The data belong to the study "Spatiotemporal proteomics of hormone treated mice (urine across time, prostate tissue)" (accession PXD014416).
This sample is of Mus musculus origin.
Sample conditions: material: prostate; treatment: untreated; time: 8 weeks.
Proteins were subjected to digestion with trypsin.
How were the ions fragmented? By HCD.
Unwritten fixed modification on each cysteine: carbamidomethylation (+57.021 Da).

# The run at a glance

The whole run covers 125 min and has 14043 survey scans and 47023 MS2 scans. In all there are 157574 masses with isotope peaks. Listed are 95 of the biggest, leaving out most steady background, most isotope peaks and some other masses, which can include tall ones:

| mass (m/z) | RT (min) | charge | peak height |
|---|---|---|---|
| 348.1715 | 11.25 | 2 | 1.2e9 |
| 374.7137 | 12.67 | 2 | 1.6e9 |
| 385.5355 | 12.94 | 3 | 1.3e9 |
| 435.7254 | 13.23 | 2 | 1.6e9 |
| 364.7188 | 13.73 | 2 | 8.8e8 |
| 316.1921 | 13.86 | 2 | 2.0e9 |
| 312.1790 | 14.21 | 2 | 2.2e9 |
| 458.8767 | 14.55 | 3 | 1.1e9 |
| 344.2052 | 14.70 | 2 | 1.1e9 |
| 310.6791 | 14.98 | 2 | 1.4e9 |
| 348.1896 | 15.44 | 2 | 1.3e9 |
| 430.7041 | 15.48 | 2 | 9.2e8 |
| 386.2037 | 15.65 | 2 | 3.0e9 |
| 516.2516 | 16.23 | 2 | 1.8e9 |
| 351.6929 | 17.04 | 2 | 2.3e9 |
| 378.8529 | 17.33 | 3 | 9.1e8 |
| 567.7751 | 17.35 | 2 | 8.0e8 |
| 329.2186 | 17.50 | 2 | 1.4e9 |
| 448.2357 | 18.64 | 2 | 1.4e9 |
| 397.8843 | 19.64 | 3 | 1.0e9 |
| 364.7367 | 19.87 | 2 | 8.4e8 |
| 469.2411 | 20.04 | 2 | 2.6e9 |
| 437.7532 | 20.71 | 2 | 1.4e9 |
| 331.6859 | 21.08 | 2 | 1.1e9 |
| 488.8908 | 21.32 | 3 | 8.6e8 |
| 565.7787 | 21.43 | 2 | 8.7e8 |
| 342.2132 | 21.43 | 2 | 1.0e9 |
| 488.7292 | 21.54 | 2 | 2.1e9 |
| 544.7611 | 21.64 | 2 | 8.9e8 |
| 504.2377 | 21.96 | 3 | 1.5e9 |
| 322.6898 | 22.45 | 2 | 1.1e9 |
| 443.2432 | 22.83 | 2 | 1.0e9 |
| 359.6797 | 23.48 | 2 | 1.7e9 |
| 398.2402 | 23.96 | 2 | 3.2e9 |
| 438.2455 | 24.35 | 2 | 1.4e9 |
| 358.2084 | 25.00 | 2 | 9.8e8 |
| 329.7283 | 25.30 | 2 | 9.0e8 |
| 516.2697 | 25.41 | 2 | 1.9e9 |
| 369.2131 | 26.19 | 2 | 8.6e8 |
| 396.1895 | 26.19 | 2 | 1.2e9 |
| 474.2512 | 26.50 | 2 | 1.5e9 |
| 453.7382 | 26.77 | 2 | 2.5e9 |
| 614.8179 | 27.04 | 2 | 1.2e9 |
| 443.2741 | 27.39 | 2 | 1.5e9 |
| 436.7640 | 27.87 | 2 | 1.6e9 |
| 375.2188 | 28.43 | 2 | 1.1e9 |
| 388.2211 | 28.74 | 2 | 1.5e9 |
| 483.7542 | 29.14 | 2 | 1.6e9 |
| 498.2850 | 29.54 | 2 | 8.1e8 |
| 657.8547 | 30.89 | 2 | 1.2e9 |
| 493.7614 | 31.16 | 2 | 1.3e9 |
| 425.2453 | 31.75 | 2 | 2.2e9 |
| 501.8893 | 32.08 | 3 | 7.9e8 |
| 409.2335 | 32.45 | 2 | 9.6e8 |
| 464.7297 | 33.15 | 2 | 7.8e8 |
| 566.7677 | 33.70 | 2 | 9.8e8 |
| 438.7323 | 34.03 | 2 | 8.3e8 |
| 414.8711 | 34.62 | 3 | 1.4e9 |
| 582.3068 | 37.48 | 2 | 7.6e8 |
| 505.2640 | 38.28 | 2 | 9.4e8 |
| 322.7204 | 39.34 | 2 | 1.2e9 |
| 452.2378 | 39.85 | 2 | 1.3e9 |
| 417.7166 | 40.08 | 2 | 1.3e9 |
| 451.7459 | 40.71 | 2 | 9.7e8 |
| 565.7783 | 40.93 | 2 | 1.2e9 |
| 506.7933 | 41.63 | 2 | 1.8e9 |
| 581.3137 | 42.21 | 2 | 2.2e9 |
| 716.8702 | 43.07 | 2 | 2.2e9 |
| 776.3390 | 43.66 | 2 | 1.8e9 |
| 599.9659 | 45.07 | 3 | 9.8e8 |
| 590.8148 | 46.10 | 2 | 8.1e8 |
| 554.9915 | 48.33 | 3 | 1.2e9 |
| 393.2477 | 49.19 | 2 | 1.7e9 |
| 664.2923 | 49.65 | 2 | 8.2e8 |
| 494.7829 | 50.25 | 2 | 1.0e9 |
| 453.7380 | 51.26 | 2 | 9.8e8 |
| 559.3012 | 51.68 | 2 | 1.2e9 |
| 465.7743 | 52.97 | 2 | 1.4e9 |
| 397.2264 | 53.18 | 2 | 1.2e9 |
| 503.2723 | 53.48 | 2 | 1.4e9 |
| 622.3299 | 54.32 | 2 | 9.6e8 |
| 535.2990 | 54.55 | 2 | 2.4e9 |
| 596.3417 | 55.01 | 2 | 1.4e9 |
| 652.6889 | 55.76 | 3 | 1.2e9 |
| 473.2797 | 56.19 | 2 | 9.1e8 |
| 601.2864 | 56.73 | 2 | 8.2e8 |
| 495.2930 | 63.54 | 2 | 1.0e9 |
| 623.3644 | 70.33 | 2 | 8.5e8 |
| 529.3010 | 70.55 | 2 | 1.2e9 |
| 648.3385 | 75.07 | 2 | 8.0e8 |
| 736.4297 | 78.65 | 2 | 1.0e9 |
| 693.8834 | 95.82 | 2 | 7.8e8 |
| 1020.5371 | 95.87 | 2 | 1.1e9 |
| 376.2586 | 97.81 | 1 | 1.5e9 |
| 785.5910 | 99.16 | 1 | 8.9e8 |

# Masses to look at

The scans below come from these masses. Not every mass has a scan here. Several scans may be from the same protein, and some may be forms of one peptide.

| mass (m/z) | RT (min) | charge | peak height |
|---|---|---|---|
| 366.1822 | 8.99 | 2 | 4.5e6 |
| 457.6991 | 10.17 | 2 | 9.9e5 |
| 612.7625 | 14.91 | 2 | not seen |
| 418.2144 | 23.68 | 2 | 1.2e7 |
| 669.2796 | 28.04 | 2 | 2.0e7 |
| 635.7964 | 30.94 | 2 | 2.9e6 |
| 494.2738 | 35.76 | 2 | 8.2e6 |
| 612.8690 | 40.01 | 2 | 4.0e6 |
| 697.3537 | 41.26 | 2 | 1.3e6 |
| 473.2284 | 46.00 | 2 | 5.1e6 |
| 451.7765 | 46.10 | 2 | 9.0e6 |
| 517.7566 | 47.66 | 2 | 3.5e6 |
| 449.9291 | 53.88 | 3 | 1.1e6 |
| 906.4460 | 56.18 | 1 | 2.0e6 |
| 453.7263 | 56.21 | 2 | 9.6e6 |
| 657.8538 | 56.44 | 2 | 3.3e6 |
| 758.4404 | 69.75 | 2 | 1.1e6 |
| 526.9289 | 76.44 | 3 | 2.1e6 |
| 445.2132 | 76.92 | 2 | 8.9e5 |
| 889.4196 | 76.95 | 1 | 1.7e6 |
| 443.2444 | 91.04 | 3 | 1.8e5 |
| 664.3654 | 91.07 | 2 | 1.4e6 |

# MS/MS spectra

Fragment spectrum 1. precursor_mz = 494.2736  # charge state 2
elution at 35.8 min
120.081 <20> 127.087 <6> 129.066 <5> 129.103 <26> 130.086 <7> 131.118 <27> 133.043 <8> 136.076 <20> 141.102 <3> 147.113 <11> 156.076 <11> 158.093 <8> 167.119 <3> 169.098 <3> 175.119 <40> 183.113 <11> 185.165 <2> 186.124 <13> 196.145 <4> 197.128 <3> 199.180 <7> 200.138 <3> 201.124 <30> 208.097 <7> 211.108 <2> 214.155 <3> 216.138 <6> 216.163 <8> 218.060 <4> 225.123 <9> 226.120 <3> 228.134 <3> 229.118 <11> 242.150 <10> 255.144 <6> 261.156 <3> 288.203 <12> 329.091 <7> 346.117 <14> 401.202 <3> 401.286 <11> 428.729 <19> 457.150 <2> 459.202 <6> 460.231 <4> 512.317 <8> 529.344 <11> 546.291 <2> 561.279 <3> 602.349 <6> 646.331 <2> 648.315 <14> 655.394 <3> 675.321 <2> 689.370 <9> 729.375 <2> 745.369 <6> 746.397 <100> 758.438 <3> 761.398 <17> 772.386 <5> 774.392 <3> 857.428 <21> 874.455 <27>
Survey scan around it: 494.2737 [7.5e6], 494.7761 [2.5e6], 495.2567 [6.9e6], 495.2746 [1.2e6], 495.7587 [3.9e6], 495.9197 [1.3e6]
Candidate peptides:
1) IQGCQLLR	99%
Source protein: Beta-galactosidase-1-like protein 3 (Glb1l3, A2RSQ1)
Identified fragments:
175.12 → y1
288.20 → y2
401.29 → y3
529.34 → y4
689.37 → y5
746.40 → y6
874.46 → y7
242.15 → b2
459.20 → b4
158.09 → y1-NH3
512.32 → y4-NH3
729.38 → y6-NH3
857.43 → y7-NH3
225.12 → b2-NH3
214.16 → a2
218.06 → internal GC
346.12 → internal QGC
133.04 → immonium C(cam)

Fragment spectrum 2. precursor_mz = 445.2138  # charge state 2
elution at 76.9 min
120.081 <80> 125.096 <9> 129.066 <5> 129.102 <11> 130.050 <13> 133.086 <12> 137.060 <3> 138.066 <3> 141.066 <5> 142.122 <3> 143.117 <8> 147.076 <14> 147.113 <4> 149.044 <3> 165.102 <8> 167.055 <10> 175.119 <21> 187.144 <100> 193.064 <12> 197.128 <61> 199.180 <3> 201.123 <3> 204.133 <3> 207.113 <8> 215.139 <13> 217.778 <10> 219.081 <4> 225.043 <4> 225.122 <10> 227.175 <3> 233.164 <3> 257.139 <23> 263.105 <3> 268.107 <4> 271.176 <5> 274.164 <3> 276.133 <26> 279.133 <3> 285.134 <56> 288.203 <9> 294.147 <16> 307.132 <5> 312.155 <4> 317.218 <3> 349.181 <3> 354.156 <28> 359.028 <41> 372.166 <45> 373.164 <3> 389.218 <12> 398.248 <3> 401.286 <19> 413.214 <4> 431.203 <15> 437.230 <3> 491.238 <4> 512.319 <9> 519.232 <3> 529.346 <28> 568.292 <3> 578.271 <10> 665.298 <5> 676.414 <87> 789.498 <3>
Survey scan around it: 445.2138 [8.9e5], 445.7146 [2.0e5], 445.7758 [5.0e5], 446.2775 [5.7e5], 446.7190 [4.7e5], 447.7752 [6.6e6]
Candidate peptides:
1) (-17.03)-QLSFHFQ	99%
Source protein: Tryptophan--tRNA ligase, cytoplasmic (Wars1, P32921)
Identified fragments:
147.08 → y1
294.15 → y2
431.20 → y3
578.27 → y4
665.30 → y5
225.12 → b2
312.16 → b3
129.07 → y1-H2O
130.05 → y1-NH3
276.13 → y2-H2O
207.11 → b2-H2O
197.13 → a2
354.16 → internal SFH-H2O
372.17 → internal SFH
519.23 → internal SFHF
120.08 → immonium F
Probably co-isolated: TLFQLLR [z=2] - y1 175.12, b2 215.14, y2 288.20, y3 401.29, y4 529.35, y5 676.41, y6 789.50

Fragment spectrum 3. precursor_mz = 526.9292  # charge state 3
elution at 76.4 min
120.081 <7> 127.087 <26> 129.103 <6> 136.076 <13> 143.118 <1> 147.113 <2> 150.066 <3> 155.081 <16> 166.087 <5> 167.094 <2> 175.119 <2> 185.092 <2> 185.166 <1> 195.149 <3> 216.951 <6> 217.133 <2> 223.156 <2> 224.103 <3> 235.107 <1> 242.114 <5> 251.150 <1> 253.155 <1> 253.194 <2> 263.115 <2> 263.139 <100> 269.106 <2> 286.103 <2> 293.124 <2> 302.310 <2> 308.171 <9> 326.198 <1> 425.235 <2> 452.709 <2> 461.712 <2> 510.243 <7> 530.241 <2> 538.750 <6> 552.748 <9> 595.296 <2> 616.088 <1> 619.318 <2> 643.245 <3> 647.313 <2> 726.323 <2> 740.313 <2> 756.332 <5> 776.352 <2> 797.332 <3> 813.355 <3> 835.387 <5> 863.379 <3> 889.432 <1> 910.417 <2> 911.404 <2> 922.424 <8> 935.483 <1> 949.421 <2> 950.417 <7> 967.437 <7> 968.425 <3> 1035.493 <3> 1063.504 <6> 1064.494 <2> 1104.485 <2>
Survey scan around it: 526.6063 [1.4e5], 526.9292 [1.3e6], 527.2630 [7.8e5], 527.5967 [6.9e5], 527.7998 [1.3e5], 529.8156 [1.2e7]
Candidate peptides:
1) GPSSEAMHLGHLVPF	99%
Source protein: Tryptophan--tRNA ligase, cytoplasmic (Wars1, P32921)
Identified fragments:
166.09 → y1
263.14 → y2
155.08 → b2
242.11 → b3
797.33 → b8
910.42 → b9
967.44 → b10
1104.49 → b11
552.75 → b11 2+
224.10 → b3-H2O
949.42 → b10-H2O
127.09 → a2
185.09 → internal PS
223.16 → internal HL-CO
251.15 → internal HL
269.11 → internal MH
308.17 → internal HLG
120.08 → immonium F

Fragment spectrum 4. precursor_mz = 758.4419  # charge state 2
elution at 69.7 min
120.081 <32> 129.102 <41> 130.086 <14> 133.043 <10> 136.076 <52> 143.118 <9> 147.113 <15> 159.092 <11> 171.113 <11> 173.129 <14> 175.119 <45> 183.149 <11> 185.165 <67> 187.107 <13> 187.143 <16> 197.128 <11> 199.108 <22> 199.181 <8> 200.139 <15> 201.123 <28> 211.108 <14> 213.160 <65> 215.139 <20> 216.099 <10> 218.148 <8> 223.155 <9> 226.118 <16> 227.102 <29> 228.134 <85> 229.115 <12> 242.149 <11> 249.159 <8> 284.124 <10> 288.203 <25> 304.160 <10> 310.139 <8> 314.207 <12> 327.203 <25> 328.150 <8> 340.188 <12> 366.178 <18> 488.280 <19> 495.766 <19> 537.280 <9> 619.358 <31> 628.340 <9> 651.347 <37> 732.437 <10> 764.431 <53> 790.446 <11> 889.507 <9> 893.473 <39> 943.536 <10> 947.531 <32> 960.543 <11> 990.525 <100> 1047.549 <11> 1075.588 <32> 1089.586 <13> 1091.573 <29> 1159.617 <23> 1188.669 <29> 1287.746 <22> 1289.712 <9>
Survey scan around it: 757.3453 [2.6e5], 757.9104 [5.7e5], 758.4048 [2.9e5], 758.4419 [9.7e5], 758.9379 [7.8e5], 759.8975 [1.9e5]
Candidate peptides:
1) VQVIQSQLPVFTR via the M+1 peak	99%
Source protein: Protein O-mannosyl-transferase TMTC3 (Tmtc3, Q8BRH0)
Identified fragments:
175.12 → y1
619.36 → y5
732.44 → y6
947.53 → y8
1075.59 → y9
1188.67 → y10
1287.75 → y11
228.13 → b2
327.20 → b3
211.11 → b2-NH3
200.14 → a2
120.08 → immonium F

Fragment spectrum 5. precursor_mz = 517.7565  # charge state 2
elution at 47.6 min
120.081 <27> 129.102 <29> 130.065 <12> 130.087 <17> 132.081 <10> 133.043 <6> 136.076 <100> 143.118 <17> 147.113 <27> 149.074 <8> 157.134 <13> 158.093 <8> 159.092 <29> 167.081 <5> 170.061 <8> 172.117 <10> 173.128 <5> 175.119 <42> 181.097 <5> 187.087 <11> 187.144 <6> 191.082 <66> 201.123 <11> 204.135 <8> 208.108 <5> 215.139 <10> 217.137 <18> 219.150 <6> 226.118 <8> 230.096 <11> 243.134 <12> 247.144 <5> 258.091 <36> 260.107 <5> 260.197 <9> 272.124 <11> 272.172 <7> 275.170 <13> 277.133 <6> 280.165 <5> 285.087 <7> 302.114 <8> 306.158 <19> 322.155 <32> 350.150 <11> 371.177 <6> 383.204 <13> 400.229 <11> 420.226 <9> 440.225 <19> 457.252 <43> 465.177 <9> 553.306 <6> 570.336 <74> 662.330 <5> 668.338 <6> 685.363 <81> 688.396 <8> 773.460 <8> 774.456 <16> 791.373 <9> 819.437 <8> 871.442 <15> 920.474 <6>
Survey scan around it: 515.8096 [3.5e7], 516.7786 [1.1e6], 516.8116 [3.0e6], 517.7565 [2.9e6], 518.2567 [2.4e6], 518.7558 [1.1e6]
Candidate peptides:
1) YWDIGPQR	99%
Source protein: Beta-galactosidase-1-like protein 3 (Glb1l3, A2RSQ1)
Identified fragments:
175.12 → y1
400.23 → y3
457.25 → y4
570.34 → y5
685.36 → y6
871.44 → y7
350.15 → b2
465.18 → b3
158.09 → y1-NH3
383.20 → y3-NH3
440.23 → y4-NH3
553.31 → y5-NH3
668.34 → y6-NH3
322.16 → a2
226.12 → internal PQ
302.11 → internal WD
136.08 → immonium Y
159.09 → immonium W

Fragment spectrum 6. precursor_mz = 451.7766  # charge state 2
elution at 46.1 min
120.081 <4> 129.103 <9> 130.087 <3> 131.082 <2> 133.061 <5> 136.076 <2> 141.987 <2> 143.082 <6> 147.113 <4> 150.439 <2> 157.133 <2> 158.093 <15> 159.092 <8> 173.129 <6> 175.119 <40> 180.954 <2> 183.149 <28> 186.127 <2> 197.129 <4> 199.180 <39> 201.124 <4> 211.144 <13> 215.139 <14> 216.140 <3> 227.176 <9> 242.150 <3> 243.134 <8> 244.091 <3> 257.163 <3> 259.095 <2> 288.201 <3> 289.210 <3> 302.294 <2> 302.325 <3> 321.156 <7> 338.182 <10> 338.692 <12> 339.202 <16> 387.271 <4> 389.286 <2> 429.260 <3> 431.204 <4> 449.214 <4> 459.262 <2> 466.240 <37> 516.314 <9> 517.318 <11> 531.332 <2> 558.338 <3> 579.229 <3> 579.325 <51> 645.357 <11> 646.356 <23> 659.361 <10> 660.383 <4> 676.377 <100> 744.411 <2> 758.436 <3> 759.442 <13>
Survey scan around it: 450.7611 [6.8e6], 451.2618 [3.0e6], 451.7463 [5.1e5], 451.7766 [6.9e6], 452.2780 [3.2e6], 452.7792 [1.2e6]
Candidate peptides:
1) ILPLQYR	98%
Source protein: Beta-galactosidase-1-like protein 3 (Glb1l3, A2RSQ1)
Identified fragments:
175.12 → y1
338.18 → y2
466.24 → y3
579.33 → y4
676.38 → y5
338.69 → y5 2+
227.18 → b2
158.09 → y1-NH3
321.16 → y2-NH3
449.21 → y3-NH3
199.18 → a2
183.15 → internal LP-CO
211.14 → internal LP
242.15 → internal LQ
339.20 → internal PLQ
136.08 → immonium Y
Probably co-isolated: AALEELVR [z=2] - b2 143.08, y3 387.27, y4 516.31, y5 645.36, y6 758.44

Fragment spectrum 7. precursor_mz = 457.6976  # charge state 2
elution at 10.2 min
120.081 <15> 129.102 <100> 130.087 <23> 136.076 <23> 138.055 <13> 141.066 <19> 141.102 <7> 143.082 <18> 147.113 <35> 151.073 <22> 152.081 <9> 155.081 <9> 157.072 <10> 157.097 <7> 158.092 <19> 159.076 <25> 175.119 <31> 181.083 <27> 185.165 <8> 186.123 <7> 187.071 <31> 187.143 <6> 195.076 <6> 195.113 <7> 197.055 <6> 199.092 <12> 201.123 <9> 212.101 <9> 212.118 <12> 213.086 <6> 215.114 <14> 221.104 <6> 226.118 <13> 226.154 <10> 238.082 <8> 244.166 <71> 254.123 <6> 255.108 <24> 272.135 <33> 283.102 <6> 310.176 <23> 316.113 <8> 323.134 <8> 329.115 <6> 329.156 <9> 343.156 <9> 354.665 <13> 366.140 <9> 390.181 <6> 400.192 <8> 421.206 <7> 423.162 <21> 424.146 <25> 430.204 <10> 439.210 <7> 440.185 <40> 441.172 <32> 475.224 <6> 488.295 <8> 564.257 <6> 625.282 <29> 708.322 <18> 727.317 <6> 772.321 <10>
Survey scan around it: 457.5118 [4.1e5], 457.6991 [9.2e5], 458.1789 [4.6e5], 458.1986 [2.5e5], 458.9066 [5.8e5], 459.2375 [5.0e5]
Candidate peptides:
1) AAM(+15.99)GEEYK	98%
Source protein: Tryptophan--tRNA ligase, cytoplasmic (Wars1, P32921)
Identified fragments:
147.11 → y1
310.18 → y2
625.28 → y5
772.32 → y6
143.08 → b2
129.10 → y1-H2O
130.09 → y1-NH3
421.21 → y3-H2O
708.32 → y6-CH4SO
226.12 → b3-CH4SO
136.08 → immonium Y

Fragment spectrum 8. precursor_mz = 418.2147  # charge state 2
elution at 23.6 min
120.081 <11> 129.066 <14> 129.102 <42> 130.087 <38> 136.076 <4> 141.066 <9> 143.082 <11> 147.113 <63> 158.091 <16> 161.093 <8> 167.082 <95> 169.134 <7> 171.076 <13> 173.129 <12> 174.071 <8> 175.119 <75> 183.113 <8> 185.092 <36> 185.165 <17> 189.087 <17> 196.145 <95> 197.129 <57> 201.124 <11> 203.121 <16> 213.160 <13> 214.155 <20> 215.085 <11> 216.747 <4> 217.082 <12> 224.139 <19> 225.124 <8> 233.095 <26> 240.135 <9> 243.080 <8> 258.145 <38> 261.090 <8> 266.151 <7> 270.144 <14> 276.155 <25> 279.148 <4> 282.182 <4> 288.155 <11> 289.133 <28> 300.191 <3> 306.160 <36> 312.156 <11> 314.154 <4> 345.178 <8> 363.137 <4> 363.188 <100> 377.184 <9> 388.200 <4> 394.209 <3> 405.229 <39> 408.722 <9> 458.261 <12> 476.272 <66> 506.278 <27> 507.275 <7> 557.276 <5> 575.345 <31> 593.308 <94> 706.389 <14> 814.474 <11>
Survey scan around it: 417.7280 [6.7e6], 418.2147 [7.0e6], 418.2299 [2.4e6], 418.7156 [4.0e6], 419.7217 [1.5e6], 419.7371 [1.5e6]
Candidate peptides:
1) EMVLSEK	99%
Source protein: Dolichyl-diphosphooligosaccharide--protein glycosyltransferase subunit MAGT1 (Magt1, Q9CQY5)
Identified fragments:
147.11 → y1
276.16 → y2
363.19 → y3
476.27 → y4
575.35 → y5
261.09 → b2
129.10 → y1-H2O
130.09 → y1-NH3
258.15 → y2-H2O
345.18 → y3-H2O
458.26 → y4-H2O
243.08 → b2-H2O
233.10 → a2
282.18 → internal VLS-H2O
300.19 → internal VLS
Probably co-isolated: QLSTVMR [z=2] - y1 175.12, y2 306.16, y3 405.23, y4 506.28, y5 593.31, y6 706.39

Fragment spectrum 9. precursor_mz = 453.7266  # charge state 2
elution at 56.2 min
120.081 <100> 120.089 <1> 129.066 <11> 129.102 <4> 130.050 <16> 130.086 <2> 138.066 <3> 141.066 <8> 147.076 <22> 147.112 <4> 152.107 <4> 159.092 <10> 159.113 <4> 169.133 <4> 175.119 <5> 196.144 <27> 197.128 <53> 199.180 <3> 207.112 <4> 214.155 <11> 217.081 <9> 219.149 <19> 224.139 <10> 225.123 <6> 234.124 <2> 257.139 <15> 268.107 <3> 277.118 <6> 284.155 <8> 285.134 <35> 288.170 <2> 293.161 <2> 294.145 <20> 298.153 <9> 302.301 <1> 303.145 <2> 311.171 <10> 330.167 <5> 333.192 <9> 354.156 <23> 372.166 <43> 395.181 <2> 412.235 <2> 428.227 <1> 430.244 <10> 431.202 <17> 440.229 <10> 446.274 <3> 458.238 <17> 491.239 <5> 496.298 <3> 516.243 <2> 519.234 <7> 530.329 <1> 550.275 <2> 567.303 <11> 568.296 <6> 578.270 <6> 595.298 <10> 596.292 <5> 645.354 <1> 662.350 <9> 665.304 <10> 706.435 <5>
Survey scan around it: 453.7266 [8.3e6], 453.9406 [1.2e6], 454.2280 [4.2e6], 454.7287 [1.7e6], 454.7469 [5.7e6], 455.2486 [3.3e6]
Relative to scan 2, this peptide measures about 17.03 Da heavier. Recurring here: scan 2's y1, y2, y3, y4 and y5.
Candidate peptides:
1) QLSFHFQ	99%
Source protein: Tryptophan--tRNA ligase, cytoplasmic (Wars1, P32921)
Identified fragments:
147.08 → y1
294.15 → y2
431.20 → y3
578.27 → y4
665.30 → y5
129.07 → y1-H2O
130.05 → y1-NH3
277.12 → y2-NH3
224.14 → b2-H2O
225.12 → b2-NH3
311.17 → b3-H2O
458.24 → b4-H2O
595.30 → b5-H2O
298.15 → b5-H2O 2+
214.16 → a2
257.14 → internal FH-CO
285.13 → internal FH
354.16 → internal SFH-H2O
372.17 → internal SFH
519.23 → internal SFHF
120.08 → immonium F

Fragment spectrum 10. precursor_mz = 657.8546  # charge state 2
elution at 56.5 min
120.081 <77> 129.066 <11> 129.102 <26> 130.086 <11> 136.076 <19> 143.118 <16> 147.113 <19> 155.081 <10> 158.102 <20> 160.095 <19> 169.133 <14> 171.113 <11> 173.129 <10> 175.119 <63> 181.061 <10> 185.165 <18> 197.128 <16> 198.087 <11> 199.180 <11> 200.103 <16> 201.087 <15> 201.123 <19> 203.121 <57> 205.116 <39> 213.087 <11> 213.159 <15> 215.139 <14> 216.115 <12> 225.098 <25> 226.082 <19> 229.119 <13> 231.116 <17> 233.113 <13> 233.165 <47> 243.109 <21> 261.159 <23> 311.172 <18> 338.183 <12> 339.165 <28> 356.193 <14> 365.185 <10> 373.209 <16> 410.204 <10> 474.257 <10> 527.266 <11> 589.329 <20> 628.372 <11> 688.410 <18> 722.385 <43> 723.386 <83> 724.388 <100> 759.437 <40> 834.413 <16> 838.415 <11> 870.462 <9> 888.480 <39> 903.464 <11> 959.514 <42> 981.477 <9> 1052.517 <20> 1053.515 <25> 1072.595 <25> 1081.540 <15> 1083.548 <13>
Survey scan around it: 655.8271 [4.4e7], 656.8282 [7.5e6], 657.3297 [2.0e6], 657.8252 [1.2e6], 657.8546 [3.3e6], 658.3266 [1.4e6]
Candidate peptides:
1) QNLAEAVTLAER	99%
Source protein: Golgin subfamily A member 5 (Golga5, Q9QYE6)
Identified fragments:
175.12 → y1
589.33 → y5
759.44 → y7
888.48 → y8
959.51 → y9
1072.60 → y10
243.11 → b2
356.19 → b3
870.46 → y8-H2O
225.10 → b2-H2O
226.08 → b2-NH3
338.18 → b3-H2O
339.17 → b3-NH3
410.20 → b4-NH3

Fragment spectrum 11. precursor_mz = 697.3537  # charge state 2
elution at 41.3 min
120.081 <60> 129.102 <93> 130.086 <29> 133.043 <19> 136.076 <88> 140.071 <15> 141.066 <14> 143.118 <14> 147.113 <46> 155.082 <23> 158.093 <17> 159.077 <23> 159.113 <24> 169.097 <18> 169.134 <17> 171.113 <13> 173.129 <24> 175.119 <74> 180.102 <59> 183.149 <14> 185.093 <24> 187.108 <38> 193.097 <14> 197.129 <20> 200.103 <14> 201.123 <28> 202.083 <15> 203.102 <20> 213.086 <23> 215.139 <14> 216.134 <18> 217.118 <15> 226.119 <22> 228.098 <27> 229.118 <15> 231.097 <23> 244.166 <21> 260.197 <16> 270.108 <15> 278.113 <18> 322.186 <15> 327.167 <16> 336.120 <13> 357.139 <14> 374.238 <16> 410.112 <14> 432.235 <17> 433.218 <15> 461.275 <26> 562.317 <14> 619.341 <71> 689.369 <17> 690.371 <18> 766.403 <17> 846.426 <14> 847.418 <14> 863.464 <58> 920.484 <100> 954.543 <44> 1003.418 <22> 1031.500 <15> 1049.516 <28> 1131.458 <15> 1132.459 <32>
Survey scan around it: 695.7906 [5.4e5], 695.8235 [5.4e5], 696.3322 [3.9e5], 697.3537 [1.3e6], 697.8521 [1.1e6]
Candidate peptides:
1) VSGTEGPFGTSNIK	99%
Source protein: Nischarin (Nisch, Q80TM9)
Identified fragments:
147.11 → y1
260.20 → y2
374.24 → y3
461.28 → y4
562.32 → y5
619.34 → y6
766.40 → y7
863.46 → y8
432.24 → y8 2+
920.48 → y9
1049.52 → y10
187.11 → b2
129.10 → y1-H2O
130.09 → y1-NH3
846.43 → y8-NH3
169.10 → b2-H2O
226.12 → b3-H2O
327.17 → b4-H2O
159.11 → a2
216.13 → a3
120.08 → immonium F

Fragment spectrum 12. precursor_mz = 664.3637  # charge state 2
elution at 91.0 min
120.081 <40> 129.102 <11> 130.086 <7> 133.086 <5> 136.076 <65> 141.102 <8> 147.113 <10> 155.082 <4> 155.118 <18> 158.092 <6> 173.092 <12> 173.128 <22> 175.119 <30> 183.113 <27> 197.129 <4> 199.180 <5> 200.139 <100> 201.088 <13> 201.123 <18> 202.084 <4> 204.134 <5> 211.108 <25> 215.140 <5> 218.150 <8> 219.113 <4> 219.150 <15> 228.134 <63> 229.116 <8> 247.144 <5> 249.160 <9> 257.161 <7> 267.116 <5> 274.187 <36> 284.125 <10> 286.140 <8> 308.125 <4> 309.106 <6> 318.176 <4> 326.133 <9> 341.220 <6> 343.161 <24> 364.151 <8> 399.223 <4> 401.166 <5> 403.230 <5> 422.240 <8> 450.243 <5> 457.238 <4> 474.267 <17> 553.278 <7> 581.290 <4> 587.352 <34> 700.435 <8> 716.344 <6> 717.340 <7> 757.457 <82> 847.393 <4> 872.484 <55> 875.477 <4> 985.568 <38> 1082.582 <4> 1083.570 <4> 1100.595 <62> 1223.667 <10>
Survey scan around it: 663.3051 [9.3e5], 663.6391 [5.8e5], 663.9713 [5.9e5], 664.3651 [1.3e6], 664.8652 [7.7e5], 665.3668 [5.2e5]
Candidate peptides:
1) NLDLDGIIAEVR	99%
Source protein: Keratin, type II cytoskeletal 4 (Krt4, P07744) (or a close relative), a common contaminant
Identified fragments:
175.12 → y1
274.19 → y2
403.23 → y3
474.27 → y4
587.35 → y5
700.44 → y6
757.46 → y7
872.48 → y8
985.57 → y9
1100.60 → y10
228.13 → b2
343.16 → b3
158.09 → y1-NH3
257.16 → y2-NH3
457.24 → y4-NH3
1082.58 → y10-H2O
1083.57 → y10-NH3
211.11 → b2-NH3
326.13 → b3-NH3
200.14 → a2
201.12 → internal LD-CO
229.12 → internal LD
286.14 → internal LDG
399.22 → internal LDGI
401.17 → internal DLDG
Probably co-isolated: AEYILNDTGYMYMGFAK [z=3] - y1 147.11, b2 201.09, y2 218.15, b3 364.15, y4 422.24, y5 553.28, y6 716.34

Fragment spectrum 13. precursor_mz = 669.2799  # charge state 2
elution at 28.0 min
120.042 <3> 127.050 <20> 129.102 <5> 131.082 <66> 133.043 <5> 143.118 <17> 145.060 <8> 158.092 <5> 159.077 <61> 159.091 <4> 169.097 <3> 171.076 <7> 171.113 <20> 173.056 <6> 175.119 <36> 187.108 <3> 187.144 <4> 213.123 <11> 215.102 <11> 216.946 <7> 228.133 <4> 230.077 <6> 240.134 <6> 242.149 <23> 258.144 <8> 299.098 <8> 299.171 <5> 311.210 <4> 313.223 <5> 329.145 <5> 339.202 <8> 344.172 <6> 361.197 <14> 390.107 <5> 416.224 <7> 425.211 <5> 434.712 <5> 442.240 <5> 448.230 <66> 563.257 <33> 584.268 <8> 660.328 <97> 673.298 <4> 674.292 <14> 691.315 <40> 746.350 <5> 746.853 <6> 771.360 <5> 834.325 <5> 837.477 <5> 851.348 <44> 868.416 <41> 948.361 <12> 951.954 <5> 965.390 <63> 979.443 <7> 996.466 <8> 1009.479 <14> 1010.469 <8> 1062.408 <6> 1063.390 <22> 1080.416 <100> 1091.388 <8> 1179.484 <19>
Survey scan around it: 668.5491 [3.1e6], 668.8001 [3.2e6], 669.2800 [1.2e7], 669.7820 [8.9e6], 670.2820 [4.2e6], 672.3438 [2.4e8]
Candidate peptides:
1) SAVDNCQDSWR	99%
Source protein: 6-phosphogluconate dehydrogenase, decarboxylating (Pgd, Q9DCD0)
Identified fragments:
175.12 → y1
361.20 → y2
448.23 → y3
563.26 → y4
691.32 → y5
851.35 → y6
965.39 → y7
1080.42 → y8
1179.48 → y9
159.08 → b2
258.14 → b3
158.09 → y1-NH3
344.17 → y2-NH3
673.30 → y5-H2O
674.29 → y5-NH3
834.33 → y6-NH3
948.36 → y7-NH3
1062.41 → y8-H2O
1063.39 → y8-NH3
240.13 → b3-H2O
131.08 → a2
143.12 → internal AV-CO
171.11 → internal AV
187.11 → internal VD-CO
215.10 → internal VD
230.08 → internal DN
329.15 → internal VDN
390.11 → internal DNC
133.04 → immonium C(cam)
159.09 → immonium W

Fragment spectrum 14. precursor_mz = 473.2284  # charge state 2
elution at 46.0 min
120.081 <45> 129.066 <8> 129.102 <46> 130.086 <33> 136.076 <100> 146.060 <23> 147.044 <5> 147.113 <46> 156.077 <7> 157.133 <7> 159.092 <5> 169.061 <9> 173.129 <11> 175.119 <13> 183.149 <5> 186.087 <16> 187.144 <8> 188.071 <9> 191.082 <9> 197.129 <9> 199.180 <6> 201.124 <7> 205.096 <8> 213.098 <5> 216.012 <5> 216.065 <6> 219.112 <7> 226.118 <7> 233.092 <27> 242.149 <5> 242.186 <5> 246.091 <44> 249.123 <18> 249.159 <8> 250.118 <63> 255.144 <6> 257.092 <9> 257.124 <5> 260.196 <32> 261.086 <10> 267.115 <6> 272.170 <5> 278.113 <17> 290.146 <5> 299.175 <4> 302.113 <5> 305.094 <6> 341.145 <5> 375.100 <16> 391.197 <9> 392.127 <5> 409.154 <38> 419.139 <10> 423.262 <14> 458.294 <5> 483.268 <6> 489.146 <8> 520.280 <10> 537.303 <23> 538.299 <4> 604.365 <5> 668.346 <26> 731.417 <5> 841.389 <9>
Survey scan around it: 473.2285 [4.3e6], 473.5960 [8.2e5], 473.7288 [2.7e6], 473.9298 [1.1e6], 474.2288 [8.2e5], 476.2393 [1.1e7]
Candidate peptides:
1) NYMNYLK	99%
Source protein: Beta-galactosidase-1-like protein 3 (Glb1l3, A2RSQ1)
Identified fragments:
147.11 → y1
260.20 → y2
423.26 → y3
537.30 → y4
668.35 → y5
278.11 → b2
409.15 → b3
129.10 → y1-H2O
130.09 → y1-NH3
242.19 → y2-H2O
520.28 → y4-NH3
261.09 → b2-NH3
392.13 → b3-NH3
250.12 → a2
246.09 → internal MN
391.20 → internal NYL
136.08 → immonium Y

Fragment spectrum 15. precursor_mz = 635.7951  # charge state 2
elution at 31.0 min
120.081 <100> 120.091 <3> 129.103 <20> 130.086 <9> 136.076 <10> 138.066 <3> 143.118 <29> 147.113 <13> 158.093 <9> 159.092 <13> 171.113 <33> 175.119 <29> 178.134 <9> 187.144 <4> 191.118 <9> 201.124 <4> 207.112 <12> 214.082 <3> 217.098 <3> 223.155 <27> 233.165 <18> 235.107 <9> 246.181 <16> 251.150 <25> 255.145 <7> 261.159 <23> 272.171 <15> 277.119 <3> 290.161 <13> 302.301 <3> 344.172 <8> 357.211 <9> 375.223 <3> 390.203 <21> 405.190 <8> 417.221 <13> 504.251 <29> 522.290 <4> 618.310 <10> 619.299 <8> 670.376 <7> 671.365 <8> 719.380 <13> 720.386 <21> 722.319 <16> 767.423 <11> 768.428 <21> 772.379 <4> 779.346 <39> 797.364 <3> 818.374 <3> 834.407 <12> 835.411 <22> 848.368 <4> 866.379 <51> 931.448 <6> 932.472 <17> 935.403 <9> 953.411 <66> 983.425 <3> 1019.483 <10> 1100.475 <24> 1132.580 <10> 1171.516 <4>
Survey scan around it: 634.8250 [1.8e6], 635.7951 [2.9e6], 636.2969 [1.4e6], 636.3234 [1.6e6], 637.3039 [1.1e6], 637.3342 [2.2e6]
Candidate peptides:
1) VAFSSGSMSGGAGR	99%
Source protein: Keratin, type II cytoskeletal 4 (Krt4, P07744) (or a close relative), a common contaminant
Identified fragments:
175.12 → y1
417.22 → y5
504.25 → y6
722.32 → y8
779.35 → y9
866.38 → y10
953.41 → y11
1100.48 → y12
1171.52 → y13
171.11 → b2
158.09 → y1-NH3
848.37 → y10-H2O
935.40 → y11-H2O
143.12 → a2
207.11 → internal FS-CO
217.10 → internal FS-H2O
235.11 → internal FS
120.08 → immonium F

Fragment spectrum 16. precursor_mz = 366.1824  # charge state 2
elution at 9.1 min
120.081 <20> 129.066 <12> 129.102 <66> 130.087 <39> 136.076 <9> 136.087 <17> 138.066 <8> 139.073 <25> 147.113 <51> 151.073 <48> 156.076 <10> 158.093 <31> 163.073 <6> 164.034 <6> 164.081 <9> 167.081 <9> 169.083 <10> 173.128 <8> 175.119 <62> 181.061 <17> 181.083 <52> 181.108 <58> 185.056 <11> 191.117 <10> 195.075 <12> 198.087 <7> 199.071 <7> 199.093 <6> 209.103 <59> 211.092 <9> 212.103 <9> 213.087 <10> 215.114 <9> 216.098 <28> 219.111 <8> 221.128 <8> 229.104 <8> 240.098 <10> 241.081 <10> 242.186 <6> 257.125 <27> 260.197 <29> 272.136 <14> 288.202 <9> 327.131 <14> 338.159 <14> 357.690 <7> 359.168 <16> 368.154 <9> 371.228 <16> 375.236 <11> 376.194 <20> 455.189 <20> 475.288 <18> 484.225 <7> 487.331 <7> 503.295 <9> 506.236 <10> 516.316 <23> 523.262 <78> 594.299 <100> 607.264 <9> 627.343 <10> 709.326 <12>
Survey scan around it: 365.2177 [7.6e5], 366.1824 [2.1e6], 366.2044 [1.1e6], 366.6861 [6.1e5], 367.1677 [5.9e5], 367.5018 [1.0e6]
Candidate peptides:
1) HAFSGGR	99%
Source protein: Tryptophan--tRNA ligase, cytoplasmic (Wars1, P32921)
Identified fragments:
175.12 → y1
376.19 → y4
523.26 → y5
594.30 → y6
209.10 → b2
158.09 → y1-NH3
215.11 → y2-NH3
272.14 → y3-NH3
359.17 → y4-NH3
506.24 → y5-NH3
338.16 → b3-H2O
181.11 → a2
120.08 → immonium F

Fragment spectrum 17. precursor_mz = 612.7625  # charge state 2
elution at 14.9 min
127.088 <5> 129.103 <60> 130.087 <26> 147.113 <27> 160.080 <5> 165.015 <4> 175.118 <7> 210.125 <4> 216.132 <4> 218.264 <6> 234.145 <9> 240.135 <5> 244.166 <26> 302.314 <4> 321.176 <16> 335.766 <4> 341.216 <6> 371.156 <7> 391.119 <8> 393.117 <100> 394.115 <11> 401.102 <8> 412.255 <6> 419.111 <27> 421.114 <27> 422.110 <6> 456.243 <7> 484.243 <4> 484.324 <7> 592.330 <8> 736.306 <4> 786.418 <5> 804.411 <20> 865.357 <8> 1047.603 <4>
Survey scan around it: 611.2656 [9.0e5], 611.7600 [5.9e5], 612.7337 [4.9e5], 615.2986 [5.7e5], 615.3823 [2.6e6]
Candidate peptides: not identified

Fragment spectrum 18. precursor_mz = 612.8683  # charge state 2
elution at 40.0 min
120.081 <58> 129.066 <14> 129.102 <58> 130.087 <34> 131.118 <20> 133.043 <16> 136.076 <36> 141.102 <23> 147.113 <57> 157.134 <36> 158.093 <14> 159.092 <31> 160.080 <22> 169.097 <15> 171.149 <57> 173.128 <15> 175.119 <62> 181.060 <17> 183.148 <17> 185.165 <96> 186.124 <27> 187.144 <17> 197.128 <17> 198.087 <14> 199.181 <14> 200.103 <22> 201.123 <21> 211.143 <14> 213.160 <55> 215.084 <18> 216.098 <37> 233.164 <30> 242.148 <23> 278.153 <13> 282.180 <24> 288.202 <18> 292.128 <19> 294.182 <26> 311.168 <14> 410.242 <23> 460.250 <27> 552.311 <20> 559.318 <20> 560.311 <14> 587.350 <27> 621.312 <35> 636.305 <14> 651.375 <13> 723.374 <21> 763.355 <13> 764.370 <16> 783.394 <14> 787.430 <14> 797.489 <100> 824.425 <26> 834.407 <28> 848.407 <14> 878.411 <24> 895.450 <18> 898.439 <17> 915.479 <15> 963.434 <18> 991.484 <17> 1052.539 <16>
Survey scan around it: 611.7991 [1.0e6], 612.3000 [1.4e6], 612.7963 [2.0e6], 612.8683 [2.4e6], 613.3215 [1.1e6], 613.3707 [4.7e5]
Candidate peptides:
1) VLSQPLAQAAVK	60%
2) something unlisted	40%
Source protein: Dolichyl-diphosphooligosaccharide--protein glycosyltransferase subunit 2 (Rpn2, Q9DBG6), if the peptide is right
Identified fragments:
147.11 → y1
587.35 → y6
294.18 → y6 2+
797.49 → y8
213.16 → b2
129.10 → y1-H2O
130.09 → y1-NH3
282.18 → b3-H2O
410.24 → b4-H2O
185.17 → a2
242.15 → internal AAV
552.31 → internal PLAQAA

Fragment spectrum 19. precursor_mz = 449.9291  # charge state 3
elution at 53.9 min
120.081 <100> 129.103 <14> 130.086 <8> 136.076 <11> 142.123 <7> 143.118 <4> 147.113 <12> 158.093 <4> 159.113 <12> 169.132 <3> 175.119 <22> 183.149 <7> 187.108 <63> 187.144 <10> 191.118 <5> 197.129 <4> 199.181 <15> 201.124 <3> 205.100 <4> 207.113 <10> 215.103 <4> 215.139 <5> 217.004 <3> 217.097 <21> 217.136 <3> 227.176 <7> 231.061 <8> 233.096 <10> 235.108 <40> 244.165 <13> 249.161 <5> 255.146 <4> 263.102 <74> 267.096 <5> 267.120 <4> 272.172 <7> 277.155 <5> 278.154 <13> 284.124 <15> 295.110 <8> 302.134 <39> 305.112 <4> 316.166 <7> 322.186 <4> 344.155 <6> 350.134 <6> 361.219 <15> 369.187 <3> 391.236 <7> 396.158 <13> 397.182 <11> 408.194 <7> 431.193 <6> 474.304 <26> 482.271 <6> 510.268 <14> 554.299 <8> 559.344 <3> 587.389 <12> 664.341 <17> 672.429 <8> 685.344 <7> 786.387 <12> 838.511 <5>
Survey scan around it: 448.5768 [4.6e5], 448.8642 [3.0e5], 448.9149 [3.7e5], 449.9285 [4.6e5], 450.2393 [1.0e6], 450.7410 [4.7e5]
Candidate peptides:
1) STAHLPGPLLSVR	99%
Source protein: Rho guanine nucleotide exchange factor 10-like protein (Arhgef10l, A2AWP8)
Identified fragments:
175.12 → y1
361.22 → y3
474.30 → y4
587.39 → y5
838.51 → y8
397.18 → b4
510.27 → b5
664.34 → b7
158.09 → y1-NH3
369.19 → a4
482.27 → a5

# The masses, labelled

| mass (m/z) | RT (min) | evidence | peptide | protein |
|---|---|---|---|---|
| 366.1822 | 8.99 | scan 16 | HAFSGGR | Wars1 |
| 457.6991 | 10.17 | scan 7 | AAM(+15.99)GEEYK | Wars1 |
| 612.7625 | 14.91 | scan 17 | unknown | - |
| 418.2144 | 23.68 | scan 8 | EMVLSEK | Magt1 |
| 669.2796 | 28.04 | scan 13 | SAVDNCQDSWR | Pgd |
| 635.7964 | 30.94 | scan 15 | VAFSSGSMSGGAGR | Krt4 (or a close relative), a contaminant |
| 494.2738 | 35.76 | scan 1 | IQGCQLLR | Glb1l3 |
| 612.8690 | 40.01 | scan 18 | VLSQPLAQAAVK (uncertain) | Rpn2, if the peptide is right |
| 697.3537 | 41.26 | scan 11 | VSGTEGPFGTSNIK | Nisch |
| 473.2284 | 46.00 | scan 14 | NYMNYLK | Glb1l3 |
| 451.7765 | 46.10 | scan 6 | ILPLQYR | Glb1l3 |
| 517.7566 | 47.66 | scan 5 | YWDIGPQR | Glb1l3 |
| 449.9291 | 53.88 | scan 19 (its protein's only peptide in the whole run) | STAHLPGPLLSVR | Arhgef10l (rests on one peptide) |
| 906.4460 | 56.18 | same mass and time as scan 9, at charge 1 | QLSFHFQ | Wars1 |
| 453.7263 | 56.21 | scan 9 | QLSFHFQ | Wars1 |
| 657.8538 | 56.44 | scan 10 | QNLAEAVTLAER | Golga5 |
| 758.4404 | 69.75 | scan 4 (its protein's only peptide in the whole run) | VQVIQSQLPVFTR via the M+1 peak | Tmtc3 (rests on one peptide) |
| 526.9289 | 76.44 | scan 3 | GPSSEAMHLGHLVPF | Wars1 |
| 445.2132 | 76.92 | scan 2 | (-17.03)-QLSFHFQ | Wars1 |
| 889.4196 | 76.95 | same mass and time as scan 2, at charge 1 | (-17.03)-QLSFHFQ | Wars1 |
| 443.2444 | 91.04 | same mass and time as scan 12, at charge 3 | NLDLDGIIAEVR | Krt4 (or a close relative), a contaminant |
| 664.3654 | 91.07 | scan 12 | NLDLDGIIAEVR | Krt4 (or a close relative), a contaminant |

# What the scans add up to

- Scans 1, 5, 6 and 14: 4 peptides of Beta-galactosidase-1-like protein 3 (Glb1l3, A2RSQ1). These scans cover residues 184-190, 212-218, 475-482 and 586-593 of its 649 residues.
- Scans 2, 3, 7, 9 and 16: 4 peptides of Tryptophan--tRNA ligase, cytoplasmic (Wars1, P32921). These scans cover residues 56-63, 167-181, 379-385 and 469-475 of its 481 residues.
- Scans 12 and 15: 2 peptides of Keratin, type II cytoskeletal 4 (Krt4, P07744), a common contaminant. These scans cover residues 28-41 and 310-321 of its 525 residues.